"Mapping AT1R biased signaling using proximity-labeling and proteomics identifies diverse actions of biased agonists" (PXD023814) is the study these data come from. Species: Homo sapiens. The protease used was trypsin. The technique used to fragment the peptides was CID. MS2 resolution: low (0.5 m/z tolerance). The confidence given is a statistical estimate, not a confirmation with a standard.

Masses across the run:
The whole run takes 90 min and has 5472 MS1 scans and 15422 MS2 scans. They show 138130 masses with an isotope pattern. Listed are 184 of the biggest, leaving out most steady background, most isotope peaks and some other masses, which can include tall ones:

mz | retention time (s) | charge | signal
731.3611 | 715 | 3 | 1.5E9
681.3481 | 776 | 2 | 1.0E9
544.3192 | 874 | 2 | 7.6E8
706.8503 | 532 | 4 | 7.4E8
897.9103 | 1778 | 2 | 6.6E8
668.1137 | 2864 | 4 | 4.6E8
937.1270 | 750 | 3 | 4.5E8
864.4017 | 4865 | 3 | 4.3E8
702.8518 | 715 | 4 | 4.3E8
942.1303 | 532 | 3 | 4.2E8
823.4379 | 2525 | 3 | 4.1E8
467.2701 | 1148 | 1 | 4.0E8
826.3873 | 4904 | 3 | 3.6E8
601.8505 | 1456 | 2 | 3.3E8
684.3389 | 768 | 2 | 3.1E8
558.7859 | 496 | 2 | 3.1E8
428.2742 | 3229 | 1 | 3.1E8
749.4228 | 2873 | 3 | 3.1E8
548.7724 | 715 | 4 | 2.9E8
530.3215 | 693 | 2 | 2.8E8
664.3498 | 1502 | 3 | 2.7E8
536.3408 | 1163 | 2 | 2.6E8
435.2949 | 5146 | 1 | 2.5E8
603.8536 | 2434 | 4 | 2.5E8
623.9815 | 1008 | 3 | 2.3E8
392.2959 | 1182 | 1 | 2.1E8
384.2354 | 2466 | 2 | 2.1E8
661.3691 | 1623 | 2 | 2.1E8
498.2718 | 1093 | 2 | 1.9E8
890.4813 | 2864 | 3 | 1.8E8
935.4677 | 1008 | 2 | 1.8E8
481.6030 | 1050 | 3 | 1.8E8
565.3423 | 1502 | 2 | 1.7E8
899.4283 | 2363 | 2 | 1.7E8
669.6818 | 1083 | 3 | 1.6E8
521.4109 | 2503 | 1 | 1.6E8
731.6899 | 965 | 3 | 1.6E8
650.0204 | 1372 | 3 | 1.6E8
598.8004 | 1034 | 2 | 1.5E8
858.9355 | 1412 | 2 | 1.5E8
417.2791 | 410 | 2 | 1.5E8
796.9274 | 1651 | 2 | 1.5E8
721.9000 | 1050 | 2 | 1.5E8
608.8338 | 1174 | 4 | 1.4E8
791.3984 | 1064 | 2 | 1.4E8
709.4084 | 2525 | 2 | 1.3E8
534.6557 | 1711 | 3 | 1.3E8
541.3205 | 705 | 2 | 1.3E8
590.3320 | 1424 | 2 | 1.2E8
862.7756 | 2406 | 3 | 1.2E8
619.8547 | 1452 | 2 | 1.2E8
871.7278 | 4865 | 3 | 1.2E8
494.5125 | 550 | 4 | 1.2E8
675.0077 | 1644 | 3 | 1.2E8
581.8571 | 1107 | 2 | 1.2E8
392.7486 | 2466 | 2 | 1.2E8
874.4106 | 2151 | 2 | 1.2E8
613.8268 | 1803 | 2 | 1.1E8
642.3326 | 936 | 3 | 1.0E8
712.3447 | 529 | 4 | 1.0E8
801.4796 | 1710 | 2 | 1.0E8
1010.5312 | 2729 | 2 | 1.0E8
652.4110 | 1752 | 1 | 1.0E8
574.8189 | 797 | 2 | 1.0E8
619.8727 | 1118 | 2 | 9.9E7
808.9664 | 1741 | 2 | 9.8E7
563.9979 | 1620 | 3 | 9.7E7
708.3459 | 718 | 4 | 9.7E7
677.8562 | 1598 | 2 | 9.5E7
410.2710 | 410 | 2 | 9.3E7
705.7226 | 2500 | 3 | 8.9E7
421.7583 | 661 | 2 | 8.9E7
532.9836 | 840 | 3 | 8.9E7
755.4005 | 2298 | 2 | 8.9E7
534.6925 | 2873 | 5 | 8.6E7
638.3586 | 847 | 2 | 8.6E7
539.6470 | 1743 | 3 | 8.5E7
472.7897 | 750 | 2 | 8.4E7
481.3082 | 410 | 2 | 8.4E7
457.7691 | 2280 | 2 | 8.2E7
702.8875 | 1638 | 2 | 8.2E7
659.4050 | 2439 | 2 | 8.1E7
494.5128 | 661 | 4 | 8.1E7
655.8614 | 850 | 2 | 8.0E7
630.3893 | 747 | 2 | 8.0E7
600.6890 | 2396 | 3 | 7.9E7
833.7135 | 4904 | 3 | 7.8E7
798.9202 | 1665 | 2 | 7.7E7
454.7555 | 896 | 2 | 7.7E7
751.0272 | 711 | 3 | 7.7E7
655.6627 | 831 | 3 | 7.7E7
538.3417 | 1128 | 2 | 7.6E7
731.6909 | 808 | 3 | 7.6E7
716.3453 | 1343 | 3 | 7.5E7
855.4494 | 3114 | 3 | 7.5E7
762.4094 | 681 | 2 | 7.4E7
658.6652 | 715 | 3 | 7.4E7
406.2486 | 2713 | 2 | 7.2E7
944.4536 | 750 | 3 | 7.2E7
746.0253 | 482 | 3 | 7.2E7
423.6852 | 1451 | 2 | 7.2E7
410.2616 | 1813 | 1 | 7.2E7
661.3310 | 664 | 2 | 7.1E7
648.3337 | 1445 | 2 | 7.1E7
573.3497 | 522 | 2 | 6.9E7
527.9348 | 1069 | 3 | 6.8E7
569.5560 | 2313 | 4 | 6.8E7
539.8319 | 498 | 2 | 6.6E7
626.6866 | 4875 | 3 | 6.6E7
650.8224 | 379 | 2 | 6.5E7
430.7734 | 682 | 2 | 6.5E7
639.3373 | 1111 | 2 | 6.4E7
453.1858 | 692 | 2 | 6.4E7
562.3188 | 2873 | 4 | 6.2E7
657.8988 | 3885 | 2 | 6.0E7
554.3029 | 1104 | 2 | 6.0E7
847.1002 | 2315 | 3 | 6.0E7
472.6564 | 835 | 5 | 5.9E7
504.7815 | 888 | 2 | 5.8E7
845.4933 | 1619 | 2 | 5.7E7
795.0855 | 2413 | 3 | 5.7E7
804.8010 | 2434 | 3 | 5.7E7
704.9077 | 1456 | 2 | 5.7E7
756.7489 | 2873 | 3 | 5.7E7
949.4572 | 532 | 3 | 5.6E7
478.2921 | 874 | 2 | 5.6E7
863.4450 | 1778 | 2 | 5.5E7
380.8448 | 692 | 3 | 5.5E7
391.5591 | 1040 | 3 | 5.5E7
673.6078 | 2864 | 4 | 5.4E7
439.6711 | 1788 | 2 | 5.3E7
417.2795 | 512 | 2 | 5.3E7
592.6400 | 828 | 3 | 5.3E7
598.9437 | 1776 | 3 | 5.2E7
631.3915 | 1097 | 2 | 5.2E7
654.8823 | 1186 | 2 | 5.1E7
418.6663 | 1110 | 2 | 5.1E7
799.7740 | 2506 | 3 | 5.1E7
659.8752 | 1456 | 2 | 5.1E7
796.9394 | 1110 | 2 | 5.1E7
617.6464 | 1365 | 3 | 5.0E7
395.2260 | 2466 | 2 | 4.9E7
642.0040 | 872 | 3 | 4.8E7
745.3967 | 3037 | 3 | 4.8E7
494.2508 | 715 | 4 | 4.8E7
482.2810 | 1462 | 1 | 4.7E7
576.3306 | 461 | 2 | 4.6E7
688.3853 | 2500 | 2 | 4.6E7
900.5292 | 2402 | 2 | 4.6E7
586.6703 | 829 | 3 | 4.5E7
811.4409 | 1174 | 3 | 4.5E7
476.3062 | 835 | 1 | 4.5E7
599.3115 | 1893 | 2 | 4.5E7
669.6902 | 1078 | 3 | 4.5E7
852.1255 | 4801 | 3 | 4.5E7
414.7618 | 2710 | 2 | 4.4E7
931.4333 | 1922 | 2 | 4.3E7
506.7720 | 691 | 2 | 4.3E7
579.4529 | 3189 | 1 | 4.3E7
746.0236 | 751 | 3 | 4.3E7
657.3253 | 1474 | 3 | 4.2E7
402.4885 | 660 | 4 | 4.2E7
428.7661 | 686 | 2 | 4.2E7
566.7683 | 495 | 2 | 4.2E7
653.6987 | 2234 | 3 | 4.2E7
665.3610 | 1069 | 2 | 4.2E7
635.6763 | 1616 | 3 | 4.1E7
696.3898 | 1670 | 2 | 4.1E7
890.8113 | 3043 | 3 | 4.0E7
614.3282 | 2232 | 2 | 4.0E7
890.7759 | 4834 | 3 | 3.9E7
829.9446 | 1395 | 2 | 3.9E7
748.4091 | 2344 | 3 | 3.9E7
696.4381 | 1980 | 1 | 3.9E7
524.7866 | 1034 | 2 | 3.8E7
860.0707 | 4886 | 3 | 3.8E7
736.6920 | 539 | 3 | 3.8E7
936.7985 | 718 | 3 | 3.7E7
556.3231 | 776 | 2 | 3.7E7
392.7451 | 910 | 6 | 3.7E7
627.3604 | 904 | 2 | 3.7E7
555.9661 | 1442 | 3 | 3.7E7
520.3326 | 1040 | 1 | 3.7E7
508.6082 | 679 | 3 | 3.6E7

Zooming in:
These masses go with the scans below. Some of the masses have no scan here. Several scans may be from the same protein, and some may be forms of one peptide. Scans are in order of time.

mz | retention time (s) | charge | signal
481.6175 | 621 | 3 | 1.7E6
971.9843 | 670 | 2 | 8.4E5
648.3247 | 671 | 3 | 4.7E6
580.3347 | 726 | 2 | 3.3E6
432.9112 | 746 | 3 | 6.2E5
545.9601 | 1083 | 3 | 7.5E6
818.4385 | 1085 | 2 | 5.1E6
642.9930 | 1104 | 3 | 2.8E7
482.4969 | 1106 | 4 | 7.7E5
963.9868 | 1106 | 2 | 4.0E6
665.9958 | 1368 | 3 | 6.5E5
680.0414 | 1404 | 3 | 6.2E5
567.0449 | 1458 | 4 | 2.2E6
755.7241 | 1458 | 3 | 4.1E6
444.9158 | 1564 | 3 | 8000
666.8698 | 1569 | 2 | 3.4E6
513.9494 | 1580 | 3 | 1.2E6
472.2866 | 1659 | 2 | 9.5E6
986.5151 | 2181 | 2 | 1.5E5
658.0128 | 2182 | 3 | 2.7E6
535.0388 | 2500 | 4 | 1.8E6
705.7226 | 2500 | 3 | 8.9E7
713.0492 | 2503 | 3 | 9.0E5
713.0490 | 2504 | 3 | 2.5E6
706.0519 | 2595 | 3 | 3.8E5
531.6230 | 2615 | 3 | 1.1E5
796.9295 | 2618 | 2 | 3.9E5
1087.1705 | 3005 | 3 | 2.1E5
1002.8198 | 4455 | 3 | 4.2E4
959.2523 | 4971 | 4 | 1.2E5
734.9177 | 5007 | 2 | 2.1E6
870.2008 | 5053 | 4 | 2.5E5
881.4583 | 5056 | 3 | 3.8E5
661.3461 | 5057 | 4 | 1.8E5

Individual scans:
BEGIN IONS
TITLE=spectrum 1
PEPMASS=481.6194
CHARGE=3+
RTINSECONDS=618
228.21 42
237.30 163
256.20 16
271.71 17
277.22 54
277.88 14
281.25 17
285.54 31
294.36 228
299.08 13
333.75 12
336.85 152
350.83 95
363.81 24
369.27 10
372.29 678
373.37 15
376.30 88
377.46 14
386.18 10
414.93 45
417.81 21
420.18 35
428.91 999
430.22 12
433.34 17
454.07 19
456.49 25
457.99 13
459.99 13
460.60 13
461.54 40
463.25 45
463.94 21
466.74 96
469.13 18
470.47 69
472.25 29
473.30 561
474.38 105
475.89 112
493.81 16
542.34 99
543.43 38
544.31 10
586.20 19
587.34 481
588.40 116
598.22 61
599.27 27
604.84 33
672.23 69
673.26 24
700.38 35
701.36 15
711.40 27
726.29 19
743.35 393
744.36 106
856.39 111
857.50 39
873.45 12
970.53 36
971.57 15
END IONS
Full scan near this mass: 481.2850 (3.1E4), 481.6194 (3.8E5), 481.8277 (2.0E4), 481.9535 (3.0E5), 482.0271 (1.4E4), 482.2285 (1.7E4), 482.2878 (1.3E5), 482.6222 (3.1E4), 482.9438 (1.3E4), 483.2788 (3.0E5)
ID: [TMT6plex]-DQNLRNPK[TMT6plex] [leaning, 75%]
Fragment assignments:
| m/z | ion |
|---|---|
| 376.30 | y(1) |
| 743.35 | y(4) |
| 372.29 | y(4)^2 |
| 700.38 | b(4) |
| 350.83 | b(4)^2 |
| 237.30 | y(2)^2 or b(2)^2 |
| 294.36 | y(3)^2 or b(3)^2 |
| 428.91 | y(5)^2 or b(5)^2 |
| 473.30 | y(2) or b(2) |
| 587.34 | y(3) or b(3) |
| 856.39 | b(5) or y(5) |
| 475.89 | prec-H2O^3 |
| 377.46 | y(1) iso1 |
| 701.36 | b(4) iso1 |
| 744.36 | y(4) iso1 |

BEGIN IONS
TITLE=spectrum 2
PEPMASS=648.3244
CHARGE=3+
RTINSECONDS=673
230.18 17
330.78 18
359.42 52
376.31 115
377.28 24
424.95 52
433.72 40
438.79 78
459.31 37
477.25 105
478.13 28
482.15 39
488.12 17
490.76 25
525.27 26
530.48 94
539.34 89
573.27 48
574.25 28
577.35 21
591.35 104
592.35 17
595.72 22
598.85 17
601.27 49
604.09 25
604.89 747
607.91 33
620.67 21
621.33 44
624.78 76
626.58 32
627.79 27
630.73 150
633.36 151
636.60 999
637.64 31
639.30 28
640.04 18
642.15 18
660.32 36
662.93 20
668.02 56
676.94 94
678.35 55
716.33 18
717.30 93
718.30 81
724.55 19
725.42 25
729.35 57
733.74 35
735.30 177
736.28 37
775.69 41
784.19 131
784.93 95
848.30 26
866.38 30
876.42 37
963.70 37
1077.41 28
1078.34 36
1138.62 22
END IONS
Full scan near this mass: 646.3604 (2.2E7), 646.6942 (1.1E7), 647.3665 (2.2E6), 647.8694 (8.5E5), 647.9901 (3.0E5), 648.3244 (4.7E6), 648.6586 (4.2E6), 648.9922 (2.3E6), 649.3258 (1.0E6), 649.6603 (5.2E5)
ID: [TMT6plex]-EEIQM[Oxidation]SNMGSNTK[TMT6plex] [confident, 99%]
Fragment assignments:
| m/z | ion |
|---|---|
| 376.31 | y(1) |
| 477.25 | y(2) |
| 591.35 | y(3) |
| 678.35 | y(4) |
| 735.30 | y(5) |
| 866.38 | y(6) |
| 433.72 | y(6)^2 |
| 490.76 | y(7)^2 |
| 607.91 | y(9)^2 |
| 601.27 | b(3) |
| 729.35 | b(4) |
| 876.42 | b(5) |
| 1077.41 | b(7) |
| 539.34 | b(7)^2 |
| 604.89 | b(8)^2 |
| 633.36 | b(9)^2 |
| 676.94 | b(10)^2 |
| 733.74 | b(11)^2 |
| 459.31 | y(2)-H2O |
| 660.32 | y(4)-H2O |
| 717.30 | y(5)-H2O |
| 525.27 | y(8)-H2O^2 |
| 530.48 | b(7)-H2O^2 |
| 595.72 | b(8)-H2O^2 |
| 377.28 | y(1) iso1 |
| 478.13 | y(2) iso1 |
| 592.35 | y(3) iso1 |
| 736.28 | y(5) iso1 |

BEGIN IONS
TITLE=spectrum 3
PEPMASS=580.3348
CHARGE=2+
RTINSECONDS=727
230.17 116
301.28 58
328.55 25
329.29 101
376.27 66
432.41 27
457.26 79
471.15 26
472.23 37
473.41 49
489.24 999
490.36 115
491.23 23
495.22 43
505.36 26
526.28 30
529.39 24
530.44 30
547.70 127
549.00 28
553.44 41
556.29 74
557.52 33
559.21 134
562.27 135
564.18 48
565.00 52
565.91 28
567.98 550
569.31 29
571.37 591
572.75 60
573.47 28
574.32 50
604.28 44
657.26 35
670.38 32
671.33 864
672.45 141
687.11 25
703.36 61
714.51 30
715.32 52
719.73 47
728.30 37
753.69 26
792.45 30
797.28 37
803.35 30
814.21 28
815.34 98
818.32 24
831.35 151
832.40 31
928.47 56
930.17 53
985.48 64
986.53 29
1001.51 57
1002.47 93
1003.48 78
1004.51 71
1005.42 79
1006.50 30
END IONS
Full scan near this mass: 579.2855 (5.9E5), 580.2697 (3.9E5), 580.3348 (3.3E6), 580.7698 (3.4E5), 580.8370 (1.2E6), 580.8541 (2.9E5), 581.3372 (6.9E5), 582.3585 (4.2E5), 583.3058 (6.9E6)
ID: [TMT6plex]-VQVDGSIGR [confident, 99%]
Fragment assignments:
| m/z | ion |
|---|---|
| 489.24 | y(5) |
| 604.28 | y(6) |
| 703.36 | y(7) |
| 831.35 | y(8) |
| 329.29 | b(1) |
| 457.26 | b(2) |
| 556.29 | b(3) |
| 671.33 | b(4) |
| 728.30 | b(5) |
| 815.34 | b(6) |
| 928.47 | b(7) |
| 985.48 | b(8) |
| 471.15 | y(5)-H2O |
| 472.23 | y(5)-NH3 |
| 301.28 | a(1) |
| 571.37 | prec-H2O^2 |
| 490.36 | y(5) iso1 |
| 672.45 | b(4) iso1 |
| 832.40 | y(8) iso1 |
| 986.53 | b(8) iso1 |

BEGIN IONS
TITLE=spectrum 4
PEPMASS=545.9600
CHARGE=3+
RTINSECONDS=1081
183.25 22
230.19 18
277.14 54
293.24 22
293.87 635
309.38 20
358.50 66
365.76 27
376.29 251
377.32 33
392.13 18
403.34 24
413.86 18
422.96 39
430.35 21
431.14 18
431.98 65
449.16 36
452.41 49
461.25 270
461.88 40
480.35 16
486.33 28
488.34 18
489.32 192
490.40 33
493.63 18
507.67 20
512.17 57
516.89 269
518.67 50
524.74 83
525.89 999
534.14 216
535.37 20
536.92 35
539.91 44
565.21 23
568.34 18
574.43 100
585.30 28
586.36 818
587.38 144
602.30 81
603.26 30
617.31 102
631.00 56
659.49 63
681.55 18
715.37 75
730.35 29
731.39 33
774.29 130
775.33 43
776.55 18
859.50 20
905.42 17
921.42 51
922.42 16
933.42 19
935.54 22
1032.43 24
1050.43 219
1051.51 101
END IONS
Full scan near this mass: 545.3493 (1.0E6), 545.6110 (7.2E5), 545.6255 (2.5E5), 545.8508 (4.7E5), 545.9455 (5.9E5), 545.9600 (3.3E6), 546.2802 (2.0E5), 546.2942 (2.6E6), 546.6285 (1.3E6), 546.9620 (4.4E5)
ID: [TMT6plex]-SGDLGDM[Oxidation]EPLK[TMT6plex] [confident, 99%]
Fragment assignments:
| m/z | ion |
|---|---|
| 376.29 | y(1) |
| 489.32 | y(2) |
| 586.36 | y(3) |
| 293.87 | y(3)^2 |
| 715.37 | y(4) |
| 602.30 | b(4) |
| 774.29 | b(6) |
| 921.42 | b(7) |
| 1050.43 | b(8) |
| 525.89 | b(8)^2 |
| 631.00 | b(10)^2 |
| 1032.43 | b(8)-H2O |
| 516.89 | b(8)-H2O^2 |
| 461.25 | a(3) or b(7)^2 |
| 574.43 | y(8)^2 or b(9)^2 |
| 377.32 | y(1) iso1 |
| 490.40 | y(2) iso1 |
| 587.38 | y(3) iso1 |
| 603.26 | b(4) iso1 |
| 775.33 | b(6) iso1 |
| 922.42 | b(7) iso1 |
| 1051.51 | b(8) iso1 |

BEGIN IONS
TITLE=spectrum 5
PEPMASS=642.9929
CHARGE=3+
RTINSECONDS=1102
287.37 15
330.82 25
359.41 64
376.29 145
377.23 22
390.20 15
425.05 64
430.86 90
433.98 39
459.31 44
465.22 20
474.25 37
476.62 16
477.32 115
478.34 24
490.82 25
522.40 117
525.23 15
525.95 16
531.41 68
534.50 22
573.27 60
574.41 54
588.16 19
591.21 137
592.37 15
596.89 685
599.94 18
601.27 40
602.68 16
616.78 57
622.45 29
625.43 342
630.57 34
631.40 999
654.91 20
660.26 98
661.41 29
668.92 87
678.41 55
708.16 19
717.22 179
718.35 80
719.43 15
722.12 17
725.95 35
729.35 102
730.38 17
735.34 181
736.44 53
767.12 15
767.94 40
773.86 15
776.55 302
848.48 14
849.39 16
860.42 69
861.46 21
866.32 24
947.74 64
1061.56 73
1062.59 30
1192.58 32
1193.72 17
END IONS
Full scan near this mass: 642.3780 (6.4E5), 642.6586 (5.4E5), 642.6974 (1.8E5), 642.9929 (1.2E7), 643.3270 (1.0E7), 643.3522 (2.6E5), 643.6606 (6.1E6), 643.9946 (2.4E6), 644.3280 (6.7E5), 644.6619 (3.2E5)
Relative to scan 2, the neutral mass is about 15.99 Da lighter. Recurring here: scan 2's b(4), y(1), y(2), y(4), y(5), y(6), y(6)^2 and y(7)^2. Moved by the same mass, divided by the ion's charge: scan 2's b(5) to 860.42, b(7) to 1061.56, b(7)^2 to 531.41, b(8)^2 to 596.89, b(9)^2 to 625.43.
ID: [TMT6plex]-EEIQMSNMGSNTK[TMT6plex] [confident, 99%]
Fragment assignments:
| m/z | ion |
|---|---|
| 376.29 | y(1) |
| 477.32 | y(2) |
| 678.41 | y(4) |
| 735.34 | y(5) |
| 866.32 | y(6) |
| 433.98 | y(6)^2 |
| 490.82 | y(7)^2 |
| 534.50 | y(8)^2 |
| 601.27 | b(3) |
| 729.35 | b(4) |
| 860.42 | b(5) |
| 430.86 | b(5)^2 |
| 474.25 | b(6)^2 |
| 1061.56 | b(7) |
| 531.41 | b(7)^2 |
| 1192.58 | b(8) |
| 596.89 | b(8)^2 |
| 625.43 | b(9)^2 |
| 668.92 | b(10)^2 |
| 725.95 | b(11)^2 |
| 776.55 | b(12)^2 |
| 459.31 | y(2)-H2O |
| 465.22 | b(6)-H2O^2 |
| 522.40 | b(7)-H2O^2 |
| 377.23 | y(1) iso1 |
| 478.34 | y(2) iso1 |
| 730.38 | b(4) iso1 |
| 736.44 | y(5) iso1 |
| 861.46 | b(5) iso1 |
| 1062.59 | b(7) iso1 |
| 1193.72 | b(8) iso1 |

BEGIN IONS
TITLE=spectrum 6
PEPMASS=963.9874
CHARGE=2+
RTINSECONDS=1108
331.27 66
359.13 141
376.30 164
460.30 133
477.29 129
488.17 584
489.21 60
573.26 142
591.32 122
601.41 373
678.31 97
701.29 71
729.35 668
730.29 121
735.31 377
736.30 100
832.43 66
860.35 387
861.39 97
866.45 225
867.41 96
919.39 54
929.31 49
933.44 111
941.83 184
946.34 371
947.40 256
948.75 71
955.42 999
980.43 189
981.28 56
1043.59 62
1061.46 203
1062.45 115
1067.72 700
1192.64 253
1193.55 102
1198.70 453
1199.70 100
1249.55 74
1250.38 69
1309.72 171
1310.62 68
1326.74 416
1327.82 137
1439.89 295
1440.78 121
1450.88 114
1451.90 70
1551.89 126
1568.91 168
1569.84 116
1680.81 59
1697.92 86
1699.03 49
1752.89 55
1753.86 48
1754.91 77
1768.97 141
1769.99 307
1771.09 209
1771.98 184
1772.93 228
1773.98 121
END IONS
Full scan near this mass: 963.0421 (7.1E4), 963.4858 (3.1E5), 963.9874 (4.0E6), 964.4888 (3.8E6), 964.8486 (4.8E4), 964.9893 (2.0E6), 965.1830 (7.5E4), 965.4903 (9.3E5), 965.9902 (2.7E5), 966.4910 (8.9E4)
The same neutral mass as scan 5, at another charge and at about the same time. The peaks in common include scan 5's b(5), b(7), b(8), y(1), y(2), y(4), y(5) and y(6).
ID: [TMT6plex]-EEIQMSNMGSNTK[TMT6plex] [confident, 99%]
Fragment assignments:
| m/z | ion |
|---|---|
| 376.30 | y(1) |
| 477.29 | y(2) |
| 591.32 | y(3) |
| 678.31 | y(4) |
| 735.31 | y(5) |
| 866.45 | y(6) |
| 980.43 | y(7) |
| 1067.72 | y(8) |
| 1198.70 | y(9) |
| 1326.74 | y(10) |
| 1439.89 | y(11) |
| 1568.91 | y(12) |
| 359.13 | b(1) |
| 488.17 | b(2) |
| 601.41 | b(3) |
| 729.35 | b(4) |
| 860.35 | b(5) |
| 1061.46 | b(7) |
| 1192.64 | b(8) |
| 1249.55 | b(9) |
| 1450.88 | b(11) |
| 1309.72 | y(10)-NH3 |
| 929.31 | b(6)-H2O |
| 1043.59 | b(7)-H2O |
| 331.27 | a(1) |
| 573.26 | a(3) |
| 701.29 | a(4) |
| 832.43 | a(5) |
| 919.39 | a(6) |
| 460.30 | a(2) or y(2)-NH3 |
| 1551.89 | b(12) or y(12)-NH3 |
| 955.42 | prec-H2O^2 |
| 489.21 | b(2) iso1 |
| 730.29 | b(4) iso1 |
| 736.30 | y(5) iso1 |
| 861.39 | b(5) iso1 |
| 867.41 | y(6) iso1 |
| 981.28 | y(7) iso1 |
| 1062.45 | b(7) iso1 |
| 1193.55 | b(8) iso1 |
| 1199.70 | y(9) iso1 |
| 1250.38 | b(9) iso1 |
| 1310.62 | y(10)-NH3 iso1 |
| 1327.82 | y(10) iso1 |
| 1440.78 | y(11) iso1 |
| 1451.90 | b(11) iso1 |
| 1569.84 | y(12) iso1 |

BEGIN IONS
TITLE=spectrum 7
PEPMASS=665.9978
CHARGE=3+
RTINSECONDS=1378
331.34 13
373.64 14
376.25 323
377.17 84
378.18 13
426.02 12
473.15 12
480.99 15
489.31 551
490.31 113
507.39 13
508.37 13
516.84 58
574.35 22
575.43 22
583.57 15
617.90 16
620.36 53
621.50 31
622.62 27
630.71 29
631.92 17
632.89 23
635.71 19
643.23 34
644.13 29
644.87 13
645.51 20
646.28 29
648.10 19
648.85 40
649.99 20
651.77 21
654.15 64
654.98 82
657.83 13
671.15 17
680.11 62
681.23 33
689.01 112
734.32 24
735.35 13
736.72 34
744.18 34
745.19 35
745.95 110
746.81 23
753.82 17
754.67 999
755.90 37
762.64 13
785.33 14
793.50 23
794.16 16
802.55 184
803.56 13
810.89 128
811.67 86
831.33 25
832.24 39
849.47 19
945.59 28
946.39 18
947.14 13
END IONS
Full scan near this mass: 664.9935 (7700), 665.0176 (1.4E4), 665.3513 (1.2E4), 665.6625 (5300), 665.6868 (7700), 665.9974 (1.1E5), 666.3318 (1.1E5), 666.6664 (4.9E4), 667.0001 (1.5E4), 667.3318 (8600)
ID: [TMT6plex]-YSYTSNSDDNMLK[TMT6plex] [confident, 99%]
Fragment assignments:
| m/z | ion |
|---|---|
| 376.25 | y(1) |
| 489.31 | y(2) |
| 620.36 | y(3) |
| 734.32 | y(4) |
| 802.55 | y(12)^2 |
| 643.23 | b(3) |
| 831.33 | b(5) |
| 516.84 | b(7)^2 |
| 689.01 | b(10)^2 |
| 754.67 | b(11)^2 |
| 810.89 | b(12)^2 |
| 377.17 | y(1) iso1 |
| 490.31 | y(2) iso1 |
| 735.35 | y(4) iso1 |

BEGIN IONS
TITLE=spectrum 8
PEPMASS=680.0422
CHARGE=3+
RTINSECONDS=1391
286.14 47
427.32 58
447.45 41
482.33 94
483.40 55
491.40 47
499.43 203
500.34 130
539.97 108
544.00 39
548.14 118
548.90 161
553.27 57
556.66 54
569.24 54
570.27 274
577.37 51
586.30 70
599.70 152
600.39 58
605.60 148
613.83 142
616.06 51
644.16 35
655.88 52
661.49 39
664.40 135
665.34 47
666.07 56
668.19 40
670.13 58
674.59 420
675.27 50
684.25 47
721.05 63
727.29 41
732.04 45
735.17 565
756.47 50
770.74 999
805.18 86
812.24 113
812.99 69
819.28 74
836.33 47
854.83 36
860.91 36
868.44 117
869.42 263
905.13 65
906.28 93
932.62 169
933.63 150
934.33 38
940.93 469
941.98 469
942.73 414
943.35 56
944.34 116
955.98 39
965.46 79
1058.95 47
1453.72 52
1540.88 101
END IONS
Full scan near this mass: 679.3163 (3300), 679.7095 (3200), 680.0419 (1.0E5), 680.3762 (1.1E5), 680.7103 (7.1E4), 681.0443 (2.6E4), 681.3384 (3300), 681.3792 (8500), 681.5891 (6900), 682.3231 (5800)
ID: [TMT6plex]-AERPGLQNMELAPVQR [confident, 99%]
Fragment assignments:
| m/z | ion |
|---|---|
| 499.43 | y(4) |
| 570.27 | y(5) |
| 812.24 | y(7) |
| 943.35 | y(8) |
| 805.18 | y(14)^2 |
| 869.42 | y(15)^2 |
| 586.30 | b(3) |
| 427.32 | b(6)^2 |
| 491.40 | b(7)^2 |
| 548.14 | b(8)^2 |
| 613.83 | b(9)^2 |
| 735.17 | b(11)^2 |
| 770.74 | b(12)^2 |
| 868.44 | b(14)^2 |
| 932.62 | b(15)^2 |
| 553.27 | y(5)-NH3 |
| 569.24 | b(3)-NH3 |
| 605.60 | b(9)-NH3^2 |
| 482.33 | y(4)-NH3 or b(7)-H2O^2 |

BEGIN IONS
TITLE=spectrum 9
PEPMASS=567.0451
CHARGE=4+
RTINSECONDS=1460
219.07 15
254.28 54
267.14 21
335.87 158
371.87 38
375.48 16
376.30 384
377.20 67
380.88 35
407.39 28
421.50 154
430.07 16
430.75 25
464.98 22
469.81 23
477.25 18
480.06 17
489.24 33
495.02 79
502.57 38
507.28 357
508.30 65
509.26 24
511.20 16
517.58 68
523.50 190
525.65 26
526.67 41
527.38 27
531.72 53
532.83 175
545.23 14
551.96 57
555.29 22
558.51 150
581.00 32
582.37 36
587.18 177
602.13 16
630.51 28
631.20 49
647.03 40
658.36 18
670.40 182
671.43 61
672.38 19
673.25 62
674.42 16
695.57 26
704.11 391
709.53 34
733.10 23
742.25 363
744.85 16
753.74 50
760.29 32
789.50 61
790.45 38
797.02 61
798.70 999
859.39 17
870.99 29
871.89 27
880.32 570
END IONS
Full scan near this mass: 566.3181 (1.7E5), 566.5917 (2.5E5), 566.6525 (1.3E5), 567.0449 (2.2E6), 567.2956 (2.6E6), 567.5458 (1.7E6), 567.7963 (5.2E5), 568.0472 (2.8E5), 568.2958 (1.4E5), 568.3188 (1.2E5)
ID: [TMT6plex]-SLDGASVNENHEIYMK[TMT6plex] [confident, 99%]
Fragment assignments:
| m/z | ion |
|---|---|
| 376.30 | y(1) |
| 507.28 | y(2) |
| 670.40 | y(3) |
| 335.87 | y(3)^2 |
| 647.03 | y(8)^2 |
| 704.11 | y(9)^2 |
| 797.02 | y(11)^2 |
| 673.25 | b(5) |
| 760.29 | b(6) |
| 742.25 | b(12)^2 |
| 798.70 | b(13)^2 |
| 880.32 | b(14)^2 |
| 527.38 | b(3)-H2O |
| 377.20 | y(1) iso1 |
| 508.30 | y(2) iso1 |
| 671.43 | y(3) iso1 |
| 674.42 | b(5) iso1 |

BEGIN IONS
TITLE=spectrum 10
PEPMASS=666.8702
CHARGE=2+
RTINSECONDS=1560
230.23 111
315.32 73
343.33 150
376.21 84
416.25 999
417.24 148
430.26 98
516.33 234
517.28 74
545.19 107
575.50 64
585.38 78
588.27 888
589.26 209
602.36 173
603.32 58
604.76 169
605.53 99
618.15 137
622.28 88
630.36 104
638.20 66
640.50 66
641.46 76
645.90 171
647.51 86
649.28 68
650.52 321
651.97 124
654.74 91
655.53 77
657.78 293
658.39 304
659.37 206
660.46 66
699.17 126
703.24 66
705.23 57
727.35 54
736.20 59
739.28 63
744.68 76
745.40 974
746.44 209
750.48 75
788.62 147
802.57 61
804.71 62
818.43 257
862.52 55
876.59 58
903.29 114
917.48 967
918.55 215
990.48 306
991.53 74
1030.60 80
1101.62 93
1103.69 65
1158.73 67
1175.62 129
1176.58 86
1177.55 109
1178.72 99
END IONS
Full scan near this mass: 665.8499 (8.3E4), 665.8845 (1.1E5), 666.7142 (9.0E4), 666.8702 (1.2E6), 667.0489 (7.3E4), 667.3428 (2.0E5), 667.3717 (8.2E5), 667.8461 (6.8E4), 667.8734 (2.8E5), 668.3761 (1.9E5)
ID: [TMT6plex]-LSSLDGDLAGR [confident, 99%]
Fragment assignments:
| m/z | ion |
|---|---|
| 416.25 | y(4) |
| 588.27 | y(6) |
| 703.24 | y(7) |
| 990.48 | y(10) |
| 343.33 | b(1) |
| 430.26 | b(2) |
| 517.28 | b(3) |
| 630.36 | b(4) |
| 745.40 | b(5) |
| 802.57 | b(6) |
| 917.48 | b(7) |
| 1030.60 | b(8) |
| 1101.62 | b(9) |
| 1158.73 | b(10) |
| 727.35 | b(5)-H2O |
| 315.32 | a(1) |
| 602.36 | a(4) |
| 657.78 | prec-H2O^2 |
| 417.24 | y(4) iso1 |
| 589.26 | y(6) iso1 |
| 746.44 | b(5) iso1 |
| 918.55 | b(7) iso1 |
| 991.53 | y(10) iso1 |

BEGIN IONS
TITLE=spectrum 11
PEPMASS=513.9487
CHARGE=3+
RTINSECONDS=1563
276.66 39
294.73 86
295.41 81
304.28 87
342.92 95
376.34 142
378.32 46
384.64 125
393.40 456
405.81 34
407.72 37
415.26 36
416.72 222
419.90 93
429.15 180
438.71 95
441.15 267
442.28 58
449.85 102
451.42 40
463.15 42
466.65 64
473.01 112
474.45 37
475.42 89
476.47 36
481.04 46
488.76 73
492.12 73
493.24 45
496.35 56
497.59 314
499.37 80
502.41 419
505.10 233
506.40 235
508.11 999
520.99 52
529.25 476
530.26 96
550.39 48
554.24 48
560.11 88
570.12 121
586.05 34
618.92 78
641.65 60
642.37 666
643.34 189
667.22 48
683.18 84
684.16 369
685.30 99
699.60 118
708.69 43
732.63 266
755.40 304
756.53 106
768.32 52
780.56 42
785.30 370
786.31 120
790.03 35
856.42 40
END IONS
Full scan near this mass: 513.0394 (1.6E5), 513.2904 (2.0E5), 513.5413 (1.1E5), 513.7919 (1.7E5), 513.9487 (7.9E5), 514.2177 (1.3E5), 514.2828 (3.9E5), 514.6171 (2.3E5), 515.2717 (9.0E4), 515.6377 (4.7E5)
ID: [TMT6plex]-IADLLTNEHER [confident, 99%]
Fragment assignments:
| m/z | ion |
|---|---|
| 441.15 | y(3) |
| 570.12 | y(4) |
| 684.16 | y(5) |
| 342.92 | y(5)^2 |
| 785.30 | y(6) |
| 393.40 | y(6)^2 |
| 449.85 | y(7)^2 |
| 506.40 | y(8)^2 |
| 376.34 | y(9)^3 |
| 529.25 | b(3) |
| 642.37 | b(4) |
| 755.40 | b(5) |
| 378.32 | b(5)^2 |
| 856.42 | b(6) |
| 550.39 | b(8)^2 |
| 618.92 | b(9)^2 |
| 683.18 | b(10)^2 |
| 667.22 | y(5)-NH3 |
| 419.90 | b(6)-H2O^2 |
| 508.11 | prec-H2O^3 |
| 442.28 | y(3) iso1 |
| 530.26 | b(3) iso1 |
| 643.34 | b(4) iso1 |
| 685.30 | y(5) iso1 |
| 756.53 | b(5) iso1 |
| 786.31 | y(6) iso1 |

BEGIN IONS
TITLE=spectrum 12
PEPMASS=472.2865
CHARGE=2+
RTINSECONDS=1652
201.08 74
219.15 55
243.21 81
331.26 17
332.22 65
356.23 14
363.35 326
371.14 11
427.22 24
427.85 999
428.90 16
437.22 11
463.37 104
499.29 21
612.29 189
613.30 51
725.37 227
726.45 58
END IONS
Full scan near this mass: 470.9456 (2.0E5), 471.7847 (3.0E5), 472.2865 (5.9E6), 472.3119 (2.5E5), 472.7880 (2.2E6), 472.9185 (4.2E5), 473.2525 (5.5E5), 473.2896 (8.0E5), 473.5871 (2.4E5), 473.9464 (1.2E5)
ID: [TMT6plex]-TPAILEA [confident, 99%]
Fragment assignments:
| m/z | ion |
|---|---|
| 219.15 | y(2) |
| 332.22 | y(3) |
| 331.26 | b(1) |
| 499.29 | b(3) |
| 612.29 | b(4) |
| 725.37 | b(5) |
| 201.08 | y(2)-H2O |
| 427.22 | y(4)-H2O |
| 463.37 | prec-H2O^2 |
| 726.45 | b(5) iso1 |

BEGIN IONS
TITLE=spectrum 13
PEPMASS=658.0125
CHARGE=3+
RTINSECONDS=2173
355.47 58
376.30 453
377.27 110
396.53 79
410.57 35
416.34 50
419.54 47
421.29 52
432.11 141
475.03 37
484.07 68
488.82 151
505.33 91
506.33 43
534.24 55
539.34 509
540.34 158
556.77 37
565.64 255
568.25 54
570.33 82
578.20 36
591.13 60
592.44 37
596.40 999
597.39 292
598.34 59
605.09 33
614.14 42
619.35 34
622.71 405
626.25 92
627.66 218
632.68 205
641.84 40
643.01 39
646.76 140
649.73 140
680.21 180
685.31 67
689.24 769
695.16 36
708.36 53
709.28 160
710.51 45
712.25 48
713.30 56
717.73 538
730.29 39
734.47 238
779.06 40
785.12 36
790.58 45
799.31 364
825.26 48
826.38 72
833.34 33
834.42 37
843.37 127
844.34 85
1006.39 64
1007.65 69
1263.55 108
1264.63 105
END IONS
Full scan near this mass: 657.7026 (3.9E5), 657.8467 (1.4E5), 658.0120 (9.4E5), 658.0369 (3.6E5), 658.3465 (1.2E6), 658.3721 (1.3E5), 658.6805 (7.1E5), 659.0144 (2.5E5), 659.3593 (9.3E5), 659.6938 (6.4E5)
ID: TANEGGSLLYEQLGYK[TMT6plex] [confident, 99%]
Fragment assignments:
| m/z | ion |
|---|---|
| 376.30 | y(1) |
| 539.34 | y(2) |
| 596.40 | y(3) |
| 709.28 | y(4) |
| 565.64 | y(7)^2 |
| 779.06 | y(12)^2 |
| 730.29 | b(8) |
| 843.37 | b(9) |
| 1006.39 | b(10) |
| 568.25 | b(11)^2 |
| 1263.55 | b(12) |
| 632.68 | b(12)^2 |
| 689.24 | b(13)^2 |
| 717.73 | b(14)^2 |
| 799.31 | b(15)^2 |
| 826.38 | b(9)-NH3 |
| 708.36 | b(14)-H2O^2 |
| 377.27 | y(1) iso1 |
| 540.34 | y(2) iso1 |
| 597.39 | y(3) iso1 |
| 844.34 | b(9) iso1 |
| 1264.63 | b(12) iso1 |

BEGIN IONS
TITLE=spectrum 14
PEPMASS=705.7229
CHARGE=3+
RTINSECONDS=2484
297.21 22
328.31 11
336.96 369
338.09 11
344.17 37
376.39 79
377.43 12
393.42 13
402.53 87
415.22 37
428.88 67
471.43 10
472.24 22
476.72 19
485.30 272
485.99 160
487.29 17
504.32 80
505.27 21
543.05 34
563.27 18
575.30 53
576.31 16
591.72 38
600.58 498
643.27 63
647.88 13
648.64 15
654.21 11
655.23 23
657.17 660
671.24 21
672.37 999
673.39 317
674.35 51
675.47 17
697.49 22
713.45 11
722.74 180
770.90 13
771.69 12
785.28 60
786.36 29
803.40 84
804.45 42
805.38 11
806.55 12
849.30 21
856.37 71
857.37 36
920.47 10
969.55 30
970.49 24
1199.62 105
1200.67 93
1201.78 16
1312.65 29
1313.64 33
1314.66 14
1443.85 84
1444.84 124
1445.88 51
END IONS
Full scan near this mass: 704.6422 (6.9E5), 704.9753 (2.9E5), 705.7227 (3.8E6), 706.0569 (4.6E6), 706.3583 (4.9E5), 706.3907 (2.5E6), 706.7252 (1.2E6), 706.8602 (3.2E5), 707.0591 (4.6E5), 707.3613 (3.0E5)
ID: [TMT6plex]-LEQGQAIDDLMPAQK[TMT6plex] [confident, 99%]
Fragment assignments:
| m/z | ion |
|---|---|
| 376.39 | y(1) |
| 504.32 | y(2) |
| 575.30 | y(3) |
| 672.37 | y(4) |
| 336.96 | y(4)^2 |
| 803.40 | y(5) |
| 402.53 | y(5)^2 |
| 472.24 | b(2) |
| 856.37 | b(6) |
| 969.55 | b(7) |
| 485.30 | b(7)^2 |
| 543.05 | b(8)^2 |
| 1199.62 | b(9) |
| 600.58 | b(9)^2 |
| 1312.65 | b(10) |
| 1443.85 | b(11) |
| 722.74 | b(11)^2 |
| 1313.64 | y(10)-NH3 |
| 657.17 | b(10)^2 or b(4) |
| 377.43 | y(1) iso1 |
| 505.27 | y(2) iso1 |
| 576.31 | y(3) iso1 |
| 673.39 | y(4) iso1 |
| 804.45 | y(5) iso1 |
| 857.37 | b(6) iso1 |
| 970.49 | b(7) iso1 |
| 1200.67 | b(9) iso1 |
| 1314.66 | y(10)-NH3 iso1 |

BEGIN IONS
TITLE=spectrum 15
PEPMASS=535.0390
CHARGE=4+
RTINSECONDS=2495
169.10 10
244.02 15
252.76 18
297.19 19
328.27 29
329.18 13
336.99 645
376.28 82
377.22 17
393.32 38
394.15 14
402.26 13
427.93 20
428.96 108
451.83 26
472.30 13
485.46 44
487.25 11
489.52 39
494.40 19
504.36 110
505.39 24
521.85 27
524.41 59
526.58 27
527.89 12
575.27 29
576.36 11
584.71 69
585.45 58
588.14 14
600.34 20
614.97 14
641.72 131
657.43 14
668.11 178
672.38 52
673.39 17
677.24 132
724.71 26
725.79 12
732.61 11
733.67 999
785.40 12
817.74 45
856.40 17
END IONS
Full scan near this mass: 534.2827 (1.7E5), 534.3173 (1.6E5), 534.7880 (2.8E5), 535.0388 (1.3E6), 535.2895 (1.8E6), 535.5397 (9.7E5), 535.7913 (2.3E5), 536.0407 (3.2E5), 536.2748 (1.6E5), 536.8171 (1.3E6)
Relative to scan 14, this peptide measures about 21.98 Da heavier. The peaks in common include scan 14's b(7)^2, y(1), y(2), y(3), y(4) and y(4)^2. Moved by the same mass, divided by the ion's charge: scan 14's b(11)^2 to 733.67.
ID: [TMT6plex]-LEQGQAIDDLMPAQK[TMT6plex] plus a sodium ion in place of a proton (+21.982 Da), site not determined [fairly confident, 90%]
Fragment assignments:
| m/z | ion |
|---|---|
| 376.28 | y(1) |
| 504.36 | y(2) |
| 575.27 | y(3) |
| 672.38 | y(4) |
| 336.99 | y(4)^2 |
| 584.71 | y(8)^2 |
| 641.72 | y(9)^2 |
| 677.24 | y(10)^2 |
| 600.34 | b(3) |
| 428.96 | b(6)^2 |
| 485.46 | b(7)^2 |
| 733.67 | b(11)^2 |
| 668.11 | b(10)^2 or y(10)-H2O^2 |
| 377.22 | y(1) iso1 |
| 505.39 | y(2) iso1 |
| 576.36 | y(3) iso1 |
| 673.39 | y(4) iso1 |

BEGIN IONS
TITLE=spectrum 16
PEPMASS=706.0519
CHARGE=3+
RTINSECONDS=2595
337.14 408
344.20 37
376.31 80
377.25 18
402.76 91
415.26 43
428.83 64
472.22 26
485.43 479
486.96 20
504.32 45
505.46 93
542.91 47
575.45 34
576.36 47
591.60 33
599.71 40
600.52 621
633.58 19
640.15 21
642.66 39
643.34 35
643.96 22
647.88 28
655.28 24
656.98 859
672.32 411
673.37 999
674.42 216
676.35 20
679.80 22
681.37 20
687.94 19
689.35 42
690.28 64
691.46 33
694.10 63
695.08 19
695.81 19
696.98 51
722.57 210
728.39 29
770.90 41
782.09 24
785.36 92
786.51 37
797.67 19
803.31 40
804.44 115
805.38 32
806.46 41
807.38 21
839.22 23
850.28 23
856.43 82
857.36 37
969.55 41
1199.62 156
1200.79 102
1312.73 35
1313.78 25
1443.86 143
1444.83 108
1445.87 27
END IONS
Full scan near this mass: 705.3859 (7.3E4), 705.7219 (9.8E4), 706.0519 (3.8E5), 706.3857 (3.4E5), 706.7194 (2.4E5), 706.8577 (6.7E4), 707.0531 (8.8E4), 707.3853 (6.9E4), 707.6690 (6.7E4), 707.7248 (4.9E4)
Against scan 14, this peptide measures about 0.99 Da heavier. The peaks in common include scan 14's b(9), b(9)^2, b(10), b(11), b(11)^2, y(1), y(4)^2 and y(5)^2.
ID: [TMT6plex]-LEQGQAIDDLMPAQ[Deamidated]K[TMT6plex] [confident, 98%]
Fragment assignments:
| m/z | ion |
|---|---|
| 376.31 | y(1) |
| 505.46 | y(2) |
| 576.36 | y(3) |
| 673.37 | y(4) |
| 337.14 | y(4)^2 |
| 804.44 | y(5) |
| 402.76 | y(5)^2 |
| 472.22 | b(2) |
| 785.36 | b(5) |
| 856.43 | b(6) |
| 969.55 | b(7) |
| 485.43 | b(7)^2 |
| 542.91 | b(8)^2 |
| 1199.62 | b(9) |
| 600.52 | b(9)^2 |
| 1312.73 | b(10) |
| 656.98 | b(10)^2 |
| 1443.86 | b(11) |
| 722.57 | b(11)^2 |
| 770.90 | b(12)^2 |
| 806.46 | b(13)^2 |
| 647.88 | b(10)-H2O^2 |
| 377.25 | y(1) iso1 |
| 674.42 | y(4) iso1 |
| 805.38 | y(5) iso1 |
| 857.36 | b(6) iso1 |
| 1200.79 | b(9) iso1 |
| 1313.78 | b(10) iso1 |
| 1444.83 | b(11) iso1 |

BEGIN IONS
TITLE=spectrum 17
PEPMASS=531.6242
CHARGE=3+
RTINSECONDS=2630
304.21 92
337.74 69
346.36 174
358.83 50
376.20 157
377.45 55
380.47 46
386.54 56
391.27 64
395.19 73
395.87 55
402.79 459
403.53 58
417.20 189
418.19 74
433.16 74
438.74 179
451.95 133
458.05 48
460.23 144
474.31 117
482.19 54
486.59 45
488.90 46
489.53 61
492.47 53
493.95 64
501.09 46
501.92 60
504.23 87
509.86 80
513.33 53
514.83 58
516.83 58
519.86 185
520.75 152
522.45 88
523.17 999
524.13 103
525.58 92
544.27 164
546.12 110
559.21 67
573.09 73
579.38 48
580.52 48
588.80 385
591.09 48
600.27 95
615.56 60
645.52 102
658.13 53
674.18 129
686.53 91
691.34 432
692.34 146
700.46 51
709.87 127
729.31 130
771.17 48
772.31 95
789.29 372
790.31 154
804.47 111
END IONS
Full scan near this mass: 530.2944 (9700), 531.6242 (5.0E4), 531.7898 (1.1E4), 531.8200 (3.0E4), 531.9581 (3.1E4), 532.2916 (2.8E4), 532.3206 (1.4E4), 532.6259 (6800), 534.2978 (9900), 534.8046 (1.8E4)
ID: [TMT6plex]-SLNFLDQELER [confident, 99%]
Fragment assignments:
| m/z | ion |
|---|---|
| 304.21 | y(2) |
| 417.20 | y(3) |
| 546.12 | y(4) |
| 337.74 | y(5)^2 |
| 789.29 | y(6) |
| 395.19 | y(6)^2 |
| 451.95 | y(7)^2 |
| 544.27 | b(3) |
| 691.34 | b(4) |
| 804.47 | b(5) |
| 402.79 | b(5)^2 |
| 460.23 | b(6)^2 |
| 588.80 | b(8)^2 |
| 645.52 | b(9)^2 |
| 709.87 | b(10)^2 |
| 772.31 | y(6)-NH3 |
| 418.19 | y(3) iso1 |
| 692.34 | b(4) iso1 |
| 790.31 | y(6) iso1 |

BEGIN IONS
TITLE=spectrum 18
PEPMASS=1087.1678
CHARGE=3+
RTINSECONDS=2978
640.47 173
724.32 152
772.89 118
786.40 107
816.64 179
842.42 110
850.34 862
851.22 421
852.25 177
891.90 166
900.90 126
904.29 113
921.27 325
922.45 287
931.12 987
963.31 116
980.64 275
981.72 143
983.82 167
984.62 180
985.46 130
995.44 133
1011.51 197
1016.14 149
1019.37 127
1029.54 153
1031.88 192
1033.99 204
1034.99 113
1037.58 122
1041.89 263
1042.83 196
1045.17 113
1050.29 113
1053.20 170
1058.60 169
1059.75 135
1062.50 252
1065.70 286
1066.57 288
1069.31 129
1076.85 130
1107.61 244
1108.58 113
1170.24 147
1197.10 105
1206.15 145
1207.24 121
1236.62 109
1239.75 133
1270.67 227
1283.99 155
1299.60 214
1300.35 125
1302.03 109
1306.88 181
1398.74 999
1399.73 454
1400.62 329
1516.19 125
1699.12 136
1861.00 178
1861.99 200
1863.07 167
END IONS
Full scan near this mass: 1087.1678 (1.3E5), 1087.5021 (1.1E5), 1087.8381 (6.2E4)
ID: [TMT6plex]-SYEDM[Oxidation]IGEEVPSDQYYWAPLAQHER isolated at M+1 [fairly confident, 85%]
Fragment assignments:
| m/z | ion |
|---|---|
| 640.47 | y(5) |
| 850.34 | y(7) |
| 1107.61 | y(9) |
| 1270.67 | y(10) |
| 1861.00 | y(15) |
| 931.12 | y(15)^2 |
| 980.64 | y(16)^2 |
| 1045.17 | y(17)^2 |
| 724.32 | b(4) |
| 984.62 | b(6) |
| 1299.60 | b(9) |
| 1398.74 | b(10) |
| 1076.85 | b(16)^2 |
| 921.27 | y(8) or y(23)-H2O^3 |
| 851.22 | y(7) iso1 |
| 985.46 | b(6) iso1 |
| 1108.58 | y(9) iso1 |
| 1399.73 | b(10) iso1 |
| 1861.99 | y(15) iso1 |

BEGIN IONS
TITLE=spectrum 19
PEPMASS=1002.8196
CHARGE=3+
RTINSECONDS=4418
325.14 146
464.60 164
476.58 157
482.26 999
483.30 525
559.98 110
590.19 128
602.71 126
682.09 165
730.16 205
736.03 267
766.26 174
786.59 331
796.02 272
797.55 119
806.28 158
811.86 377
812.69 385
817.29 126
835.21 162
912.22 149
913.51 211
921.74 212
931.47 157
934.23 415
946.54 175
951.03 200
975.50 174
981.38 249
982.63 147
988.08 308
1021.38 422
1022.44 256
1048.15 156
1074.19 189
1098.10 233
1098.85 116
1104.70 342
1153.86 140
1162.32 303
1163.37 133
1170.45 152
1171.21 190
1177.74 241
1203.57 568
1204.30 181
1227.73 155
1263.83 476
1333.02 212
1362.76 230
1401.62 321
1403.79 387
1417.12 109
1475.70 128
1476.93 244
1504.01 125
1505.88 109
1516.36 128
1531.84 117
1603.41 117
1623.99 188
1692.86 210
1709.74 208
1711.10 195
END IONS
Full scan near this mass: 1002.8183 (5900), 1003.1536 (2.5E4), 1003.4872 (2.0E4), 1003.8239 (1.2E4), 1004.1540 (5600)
ID: [TMT6plex]-VFLTDTDPNENFSAQGEDEWPPLR [fairly confident, 90%]
Fragment assignments:
| m/z | ion |
|---|---|
| 482.26 | y(4) |
| 797.55 | y(6) |
| 912.22 | y(7) |
| 766.26 | y(13)^2 |
| 1021.38 | b(7) |
| 1475.70 | b(11) |
| 811.86 | b(12)^2 |
| 1709.74 | b(13) |
| 1048.15 | b(17)^2 |
| 1170.45 | b(19)^2 |
| 1417.12 | b(23)^2 |
| 1022.44 | b(7) iso1 |

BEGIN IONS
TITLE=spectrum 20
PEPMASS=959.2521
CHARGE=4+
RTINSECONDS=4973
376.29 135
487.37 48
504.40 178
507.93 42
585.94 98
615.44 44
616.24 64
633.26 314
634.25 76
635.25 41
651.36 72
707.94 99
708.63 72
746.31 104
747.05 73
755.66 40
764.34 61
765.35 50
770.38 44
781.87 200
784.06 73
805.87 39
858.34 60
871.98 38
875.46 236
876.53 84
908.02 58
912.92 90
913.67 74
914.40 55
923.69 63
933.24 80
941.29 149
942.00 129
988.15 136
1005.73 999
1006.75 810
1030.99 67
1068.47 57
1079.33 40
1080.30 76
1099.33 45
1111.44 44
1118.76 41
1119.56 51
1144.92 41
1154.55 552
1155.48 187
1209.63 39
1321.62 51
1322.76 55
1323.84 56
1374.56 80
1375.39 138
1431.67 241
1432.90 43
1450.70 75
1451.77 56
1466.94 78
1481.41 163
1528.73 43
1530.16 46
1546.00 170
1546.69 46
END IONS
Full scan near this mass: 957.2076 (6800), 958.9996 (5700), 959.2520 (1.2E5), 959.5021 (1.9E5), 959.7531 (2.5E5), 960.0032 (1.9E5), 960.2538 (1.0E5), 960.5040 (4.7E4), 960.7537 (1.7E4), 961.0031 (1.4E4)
ID: [TMT6plex]-AERDELAGVMIFSTMEPEAPDLDLVEIEQK[TMT6plex] [fairly confident, 90%]
Fragment assignments:
| m/z | ion |
|---|---|
| 376.29 | y(1) |
| 504.40 | y(2) |
| 633.26 | y(3) |
| 746.31 | y(4) |
| 875.46 | y(5) |
| 764.34 | y(11)^2 |
| 912.92 | y(14)^2 |
| 507.93 | b(7)^2 |
| 585.94 | b(9)^2 |
| 651.36 | b(10)^2 |
| 707.94 | b(11)^2 |
| 781.87 | b(12)^2 |
| 941.29 | b(15)^2 |
| 1005.73 | b(16)^2 |
| 1118.76 | b(18)^2 |
| 1154.55 | b(19)^2 |
| 616.24 | y(3)-NH3 |
| 858.34 | y(5)-NH3 |
| 634.25 | y(3) iso1 |
| 876.53 | y(5) iso1 |

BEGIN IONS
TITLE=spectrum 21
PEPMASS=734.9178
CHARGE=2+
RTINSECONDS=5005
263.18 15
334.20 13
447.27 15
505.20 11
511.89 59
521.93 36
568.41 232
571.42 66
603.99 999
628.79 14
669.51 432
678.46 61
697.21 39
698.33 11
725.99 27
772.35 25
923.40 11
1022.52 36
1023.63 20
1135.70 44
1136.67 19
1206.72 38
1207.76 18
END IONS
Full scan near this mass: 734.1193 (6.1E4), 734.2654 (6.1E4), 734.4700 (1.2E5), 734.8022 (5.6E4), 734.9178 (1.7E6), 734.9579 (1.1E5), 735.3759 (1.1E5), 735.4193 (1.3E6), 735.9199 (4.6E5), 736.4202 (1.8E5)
ID: [TMT6plex]-QPELPEVIAML [fairly confident, 90%]
Fragment assignments:
| m/z | ion |
|---|---|
| 263.18 | y(2) |
| 334.20 | y(3) |
| 447.27 | y(4) |
| 772.35 | y(7) |
| 1022.52 | b(7) |
| 1135.70 | b(8) |
| 568.41 | b(8)^2 |
| 1206.72 | b(9) |
| 669.51 | a(4) |
| 725.99 | prec-H2O^2 |
| 1023.63 | b(7) iso1 |
| 1136.67 | b(8) iso1 |
| 1207.76 | b(9) iso1 |

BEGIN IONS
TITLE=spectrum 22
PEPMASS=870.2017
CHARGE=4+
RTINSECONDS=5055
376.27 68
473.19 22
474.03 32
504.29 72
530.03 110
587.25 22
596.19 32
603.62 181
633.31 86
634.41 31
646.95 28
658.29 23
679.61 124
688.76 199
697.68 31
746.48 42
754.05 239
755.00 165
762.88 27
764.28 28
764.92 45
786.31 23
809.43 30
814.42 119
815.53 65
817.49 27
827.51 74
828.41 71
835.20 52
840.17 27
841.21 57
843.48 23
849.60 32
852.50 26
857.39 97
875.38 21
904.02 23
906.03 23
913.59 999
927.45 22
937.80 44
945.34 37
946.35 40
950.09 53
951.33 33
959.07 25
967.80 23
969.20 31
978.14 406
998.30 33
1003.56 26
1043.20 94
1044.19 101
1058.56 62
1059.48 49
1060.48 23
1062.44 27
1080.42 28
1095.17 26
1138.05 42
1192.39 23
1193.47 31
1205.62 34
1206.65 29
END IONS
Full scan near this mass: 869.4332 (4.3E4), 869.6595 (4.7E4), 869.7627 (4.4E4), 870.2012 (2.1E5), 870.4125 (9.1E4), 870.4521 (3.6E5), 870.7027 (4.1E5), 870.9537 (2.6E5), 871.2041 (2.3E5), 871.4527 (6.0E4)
Compared with scan 20, this peptide measures about 356.20 Da lighter. The peaks in common include that scan's y(1), y(2), y(3), y(4) and y(5). Shifted by that mass, divided by the ion's charge: scan 20's b(11)^2 to 530.03 (b(8)^2 here).
ID: [TMT6plex]-DELAGVMIFSTMEPEAPDLDLVEIEQK[TMT6plex] [confident, 99%]
Fragment assignments:
| m/z | ion |
|---|---|
| 376.27 | y(1) |
| 504.29 | y(2) |
| 633.31 | y(3) |
| 746.48 | y(4) |
| 875.38 | y(5) |
| 1043.20 | y(16)^2 |
| 587.25 | b(3) |
| 658.29 | b(4) |
| 814.42 | b(6) |
| 1058.56 | b(8) |
| 530.03 | b(8)^2 |
| 1205.62 | b(9) |
| 857.39 | y(5)-H2O |
| 927.45 | b(7)-H2O |
| 634.41 | y(3) iso1 |
| 815.53 | b(6) iso1 |
| 1059.48 | b(8) iso1 |
| 1206.65 | b(9) iso1 |

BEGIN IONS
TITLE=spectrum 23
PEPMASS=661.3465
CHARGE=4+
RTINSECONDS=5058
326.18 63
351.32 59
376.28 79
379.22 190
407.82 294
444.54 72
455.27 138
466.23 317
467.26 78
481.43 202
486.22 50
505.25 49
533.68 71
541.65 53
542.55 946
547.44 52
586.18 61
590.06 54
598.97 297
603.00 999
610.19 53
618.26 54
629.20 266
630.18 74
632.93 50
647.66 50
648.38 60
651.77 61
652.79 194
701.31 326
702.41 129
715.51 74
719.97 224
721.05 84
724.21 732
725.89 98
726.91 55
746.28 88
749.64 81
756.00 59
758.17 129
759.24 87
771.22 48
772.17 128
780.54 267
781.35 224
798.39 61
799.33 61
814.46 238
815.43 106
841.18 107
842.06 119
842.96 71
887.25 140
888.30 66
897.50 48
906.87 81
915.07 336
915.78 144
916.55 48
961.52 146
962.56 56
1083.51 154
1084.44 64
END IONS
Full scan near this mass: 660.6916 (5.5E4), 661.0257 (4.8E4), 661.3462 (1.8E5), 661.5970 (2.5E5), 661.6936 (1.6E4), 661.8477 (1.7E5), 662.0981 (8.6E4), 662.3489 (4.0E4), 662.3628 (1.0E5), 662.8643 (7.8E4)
ID: [TMT6plex]-SGVEVLFNELEIPVEEYSFGR [confident, 99%]
Fragment assignments:
| m/z | ion |
|---|---|
| 379.22 | y(3) |
| 466.23 | y(4) |
| 629.20 | y(5) |
| 758.17 | y(6) |
| 887.25 | y(7) |
| 1083.51 | y(9) |
| 542.55 | y(9)^2 |
| 598.97 | y(10)^2 |
| 719.97 | y(12)^2 |
| 841.18 | y(14)^2 |
| 915.07 | y(15)^2 |
| 701.31 | b(5) |
| 814.46 | b(6) |
| 407.82 | b(6)^2 |
| 961.52 | b(7) |
| 481.43 | b(7)^2 |
| 603.00 | b(9)^2 |
| 724.21 | b(11)^2 |
| 780.54 | b(12)^2 |
| 455.27 | b(3)-H2O |
| 467.26 | y(4) iso1 |
| 630.18 | y(5) iso1 |
| 702.41 | b(5) iso1 |
| 815.43 | b(6) iso1 |
| 888.30 | y(7) iso1 |
| 962.56 | b(7) iso1 |
| 1084.44 | y(9) iso1 |

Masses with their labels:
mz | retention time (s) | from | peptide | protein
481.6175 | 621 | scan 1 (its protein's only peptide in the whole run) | [TMT6plex]-DQNLRNPK[TMT6plex] (uncertain) | HES7, if the peptide is right (rests on one peptide)
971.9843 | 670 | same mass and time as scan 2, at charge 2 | [TMT6plex]-EEIQM[Oxidation]SNMGSNTK[TMT6plex] | CTNND1
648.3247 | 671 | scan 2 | [TMT6plex]-EEIQM[Oxidation]SNMGSNTK[TMT6plex] | CTNND1
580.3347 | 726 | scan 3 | [TMT6plex]-VQVDGSIGR | ADCY9
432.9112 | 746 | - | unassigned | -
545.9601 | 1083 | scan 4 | [TMT6plex]-SGDLGDM[Oxidation]EPLK[TMT6plex] | CTNND1
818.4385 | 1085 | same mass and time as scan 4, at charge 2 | [TMT6plex]-SGDLGDM[Oxidation]EPLK[TMT6plex] | CTNND1
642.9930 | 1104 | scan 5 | [TMT6plex]-EEIQMSNMGSNTK[TMT6plex] | CTNND1
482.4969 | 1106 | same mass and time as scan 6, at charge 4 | [TMT6plex]-EEIQMSNMGSNTK[TMT6plex] | CTNND1
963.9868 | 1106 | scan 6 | [TMT6plex]-EEIQMSNMGSNTK[TMT6plex] | CTNND1
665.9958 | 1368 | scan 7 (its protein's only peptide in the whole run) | [TMT6plex]-YSYTSNSDDNMLK[TMT6plex] | KCTD10 (rests on one peptide)
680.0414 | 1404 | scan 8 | [TMT6plex]-AERPGLQNMELAPVQR | LLGL2
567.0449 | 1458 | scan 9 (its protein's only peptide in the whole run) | [TMT6plex]-SLDGASVNENHEIYMK[TMT6plex] | EPB41L3 (or a close relative) (rests on one peptide)
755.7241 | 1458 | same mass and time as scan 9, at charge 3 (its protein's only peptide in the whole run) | [TMT6plex]-SLDGASVNENHEIYMK[TMT6plex] | EPB41L3 (or a close relative) (rests on one peptide)
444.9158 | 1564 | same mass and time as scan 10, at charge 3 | [TMT6plex]-LSSLDGDLAGR | CKB
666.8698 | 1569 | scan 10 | [TMT6plex]-LSSLDGDLAGR | CKB
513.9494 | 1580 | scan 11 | [TMT6plex]-IADLLTNEHER | CTNND1
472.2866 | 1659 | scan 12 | [TMT6plex]-TPAILEA | CTNND1
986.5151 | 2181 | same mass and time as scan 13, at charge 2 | TANEGGSLLYEQLGYK[TMT6plex] | SLC38A2
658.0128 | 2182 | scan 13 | TANEGGSLLYEQLGYK[TMT6plex] | SLC38A2
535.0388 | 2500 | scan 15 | [TMT6plex]-LEQGQAIDDLMPAQK[TMT6plex], carrying a sodium ion in place of a proton (+21.982 Da) at an undetermined site | CKB
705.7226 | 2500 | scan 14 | [TMT6plex]-LEQGQAIDDLMPAQK[TMT6plex] | CKB
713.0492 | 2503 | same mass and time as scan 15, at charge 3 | [TMT6plex]-LEQGQAIDDLMPAQK[TMT6plex], carrying a sodium ion in place of a proton (+21.982 Da) at an undetermined site | CKB
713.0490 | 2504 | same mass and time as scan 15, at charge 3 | [TMT6plex]-LEQGQAIDDLMPAQK[TMT6plex] with a sodium ion in place of a proton (+21.982 Da); the site is not settled | CKB
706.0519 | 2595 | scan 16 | [TMT6plex]-LEQGQAIDDLMPAQ[Deamidated]K[TMT6plex] | CKB
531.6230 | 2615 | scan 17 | [TMT6plex]-SLNFLDQELER | ADCY9
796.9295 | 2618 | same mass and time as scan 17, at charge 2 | [TMT6plex]-SLNFLDQELER | ADCY9
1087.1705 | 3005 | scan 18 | [TMT6plex]-SYEDM[Oxidation]IGEEVPSDQYYWAPLAQHER isolated at M+1 | CTNND1
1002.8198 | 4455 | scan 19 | [TMT6plex]-VFLTDTDPNENFSAQGEDEWPPLR | LLGL2
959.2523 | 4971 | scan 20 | [TMT6plex]-AERDELAGVMIFSTMEPEAPDLDLVEIEQK[TMT6plex] | SNX9
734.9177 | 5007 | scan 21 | [TMT6plex]-QPELPEVIAML | CTNND1
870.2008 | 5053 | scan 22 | [TMT6plex]-DELAGVMIFSTMEPEAPDLDLVEIEQK[TMT6plex] | SNX9
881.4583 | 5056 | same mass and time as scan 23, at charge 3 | [TMT6plex]-SGVEVLFNELEIPVEEYSFGR | MYO1B
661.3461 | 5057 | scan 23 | [TMT6plex]-SGVEVLFNELEIPVEEYSFGR | MYO1B

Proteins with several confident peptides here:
- Scans 2, 4, 5, 6, 11, 12, 18 and 21: 6 peptides of Catenin delta-1 (CTNND1, O60716). These scans cover residues 320-344, 365-375, 677-683, 715-725, 886-898 and 920-930 of its 968 residues.
- Scans 3 and 17: 2 peptides of Adenylate cyclase type 9 (ADCY9, O60503). These scans cover residues 751-761 and 1264-1272 of its 1353 residues.
- Scans 8 and 19: 2 peptides of LLGL scribble cell polarity complex component 2 (LLGL2, Q6P1M3). These scans cover residues 468-491 and 683-698 of its 1020 residues.
- Scans 10, 14, 15 and 16: 2 peptides of Creatine kinase B-type (CKB, P12277). These scans cover residues 162-172 and 367-381 of its 381 residues.
- Scans 20 and 22: 2 peptides of Sorting nexin-9 (SNX9, Q9Y5X1). These scans cover residues 369-398 of its 595 residues.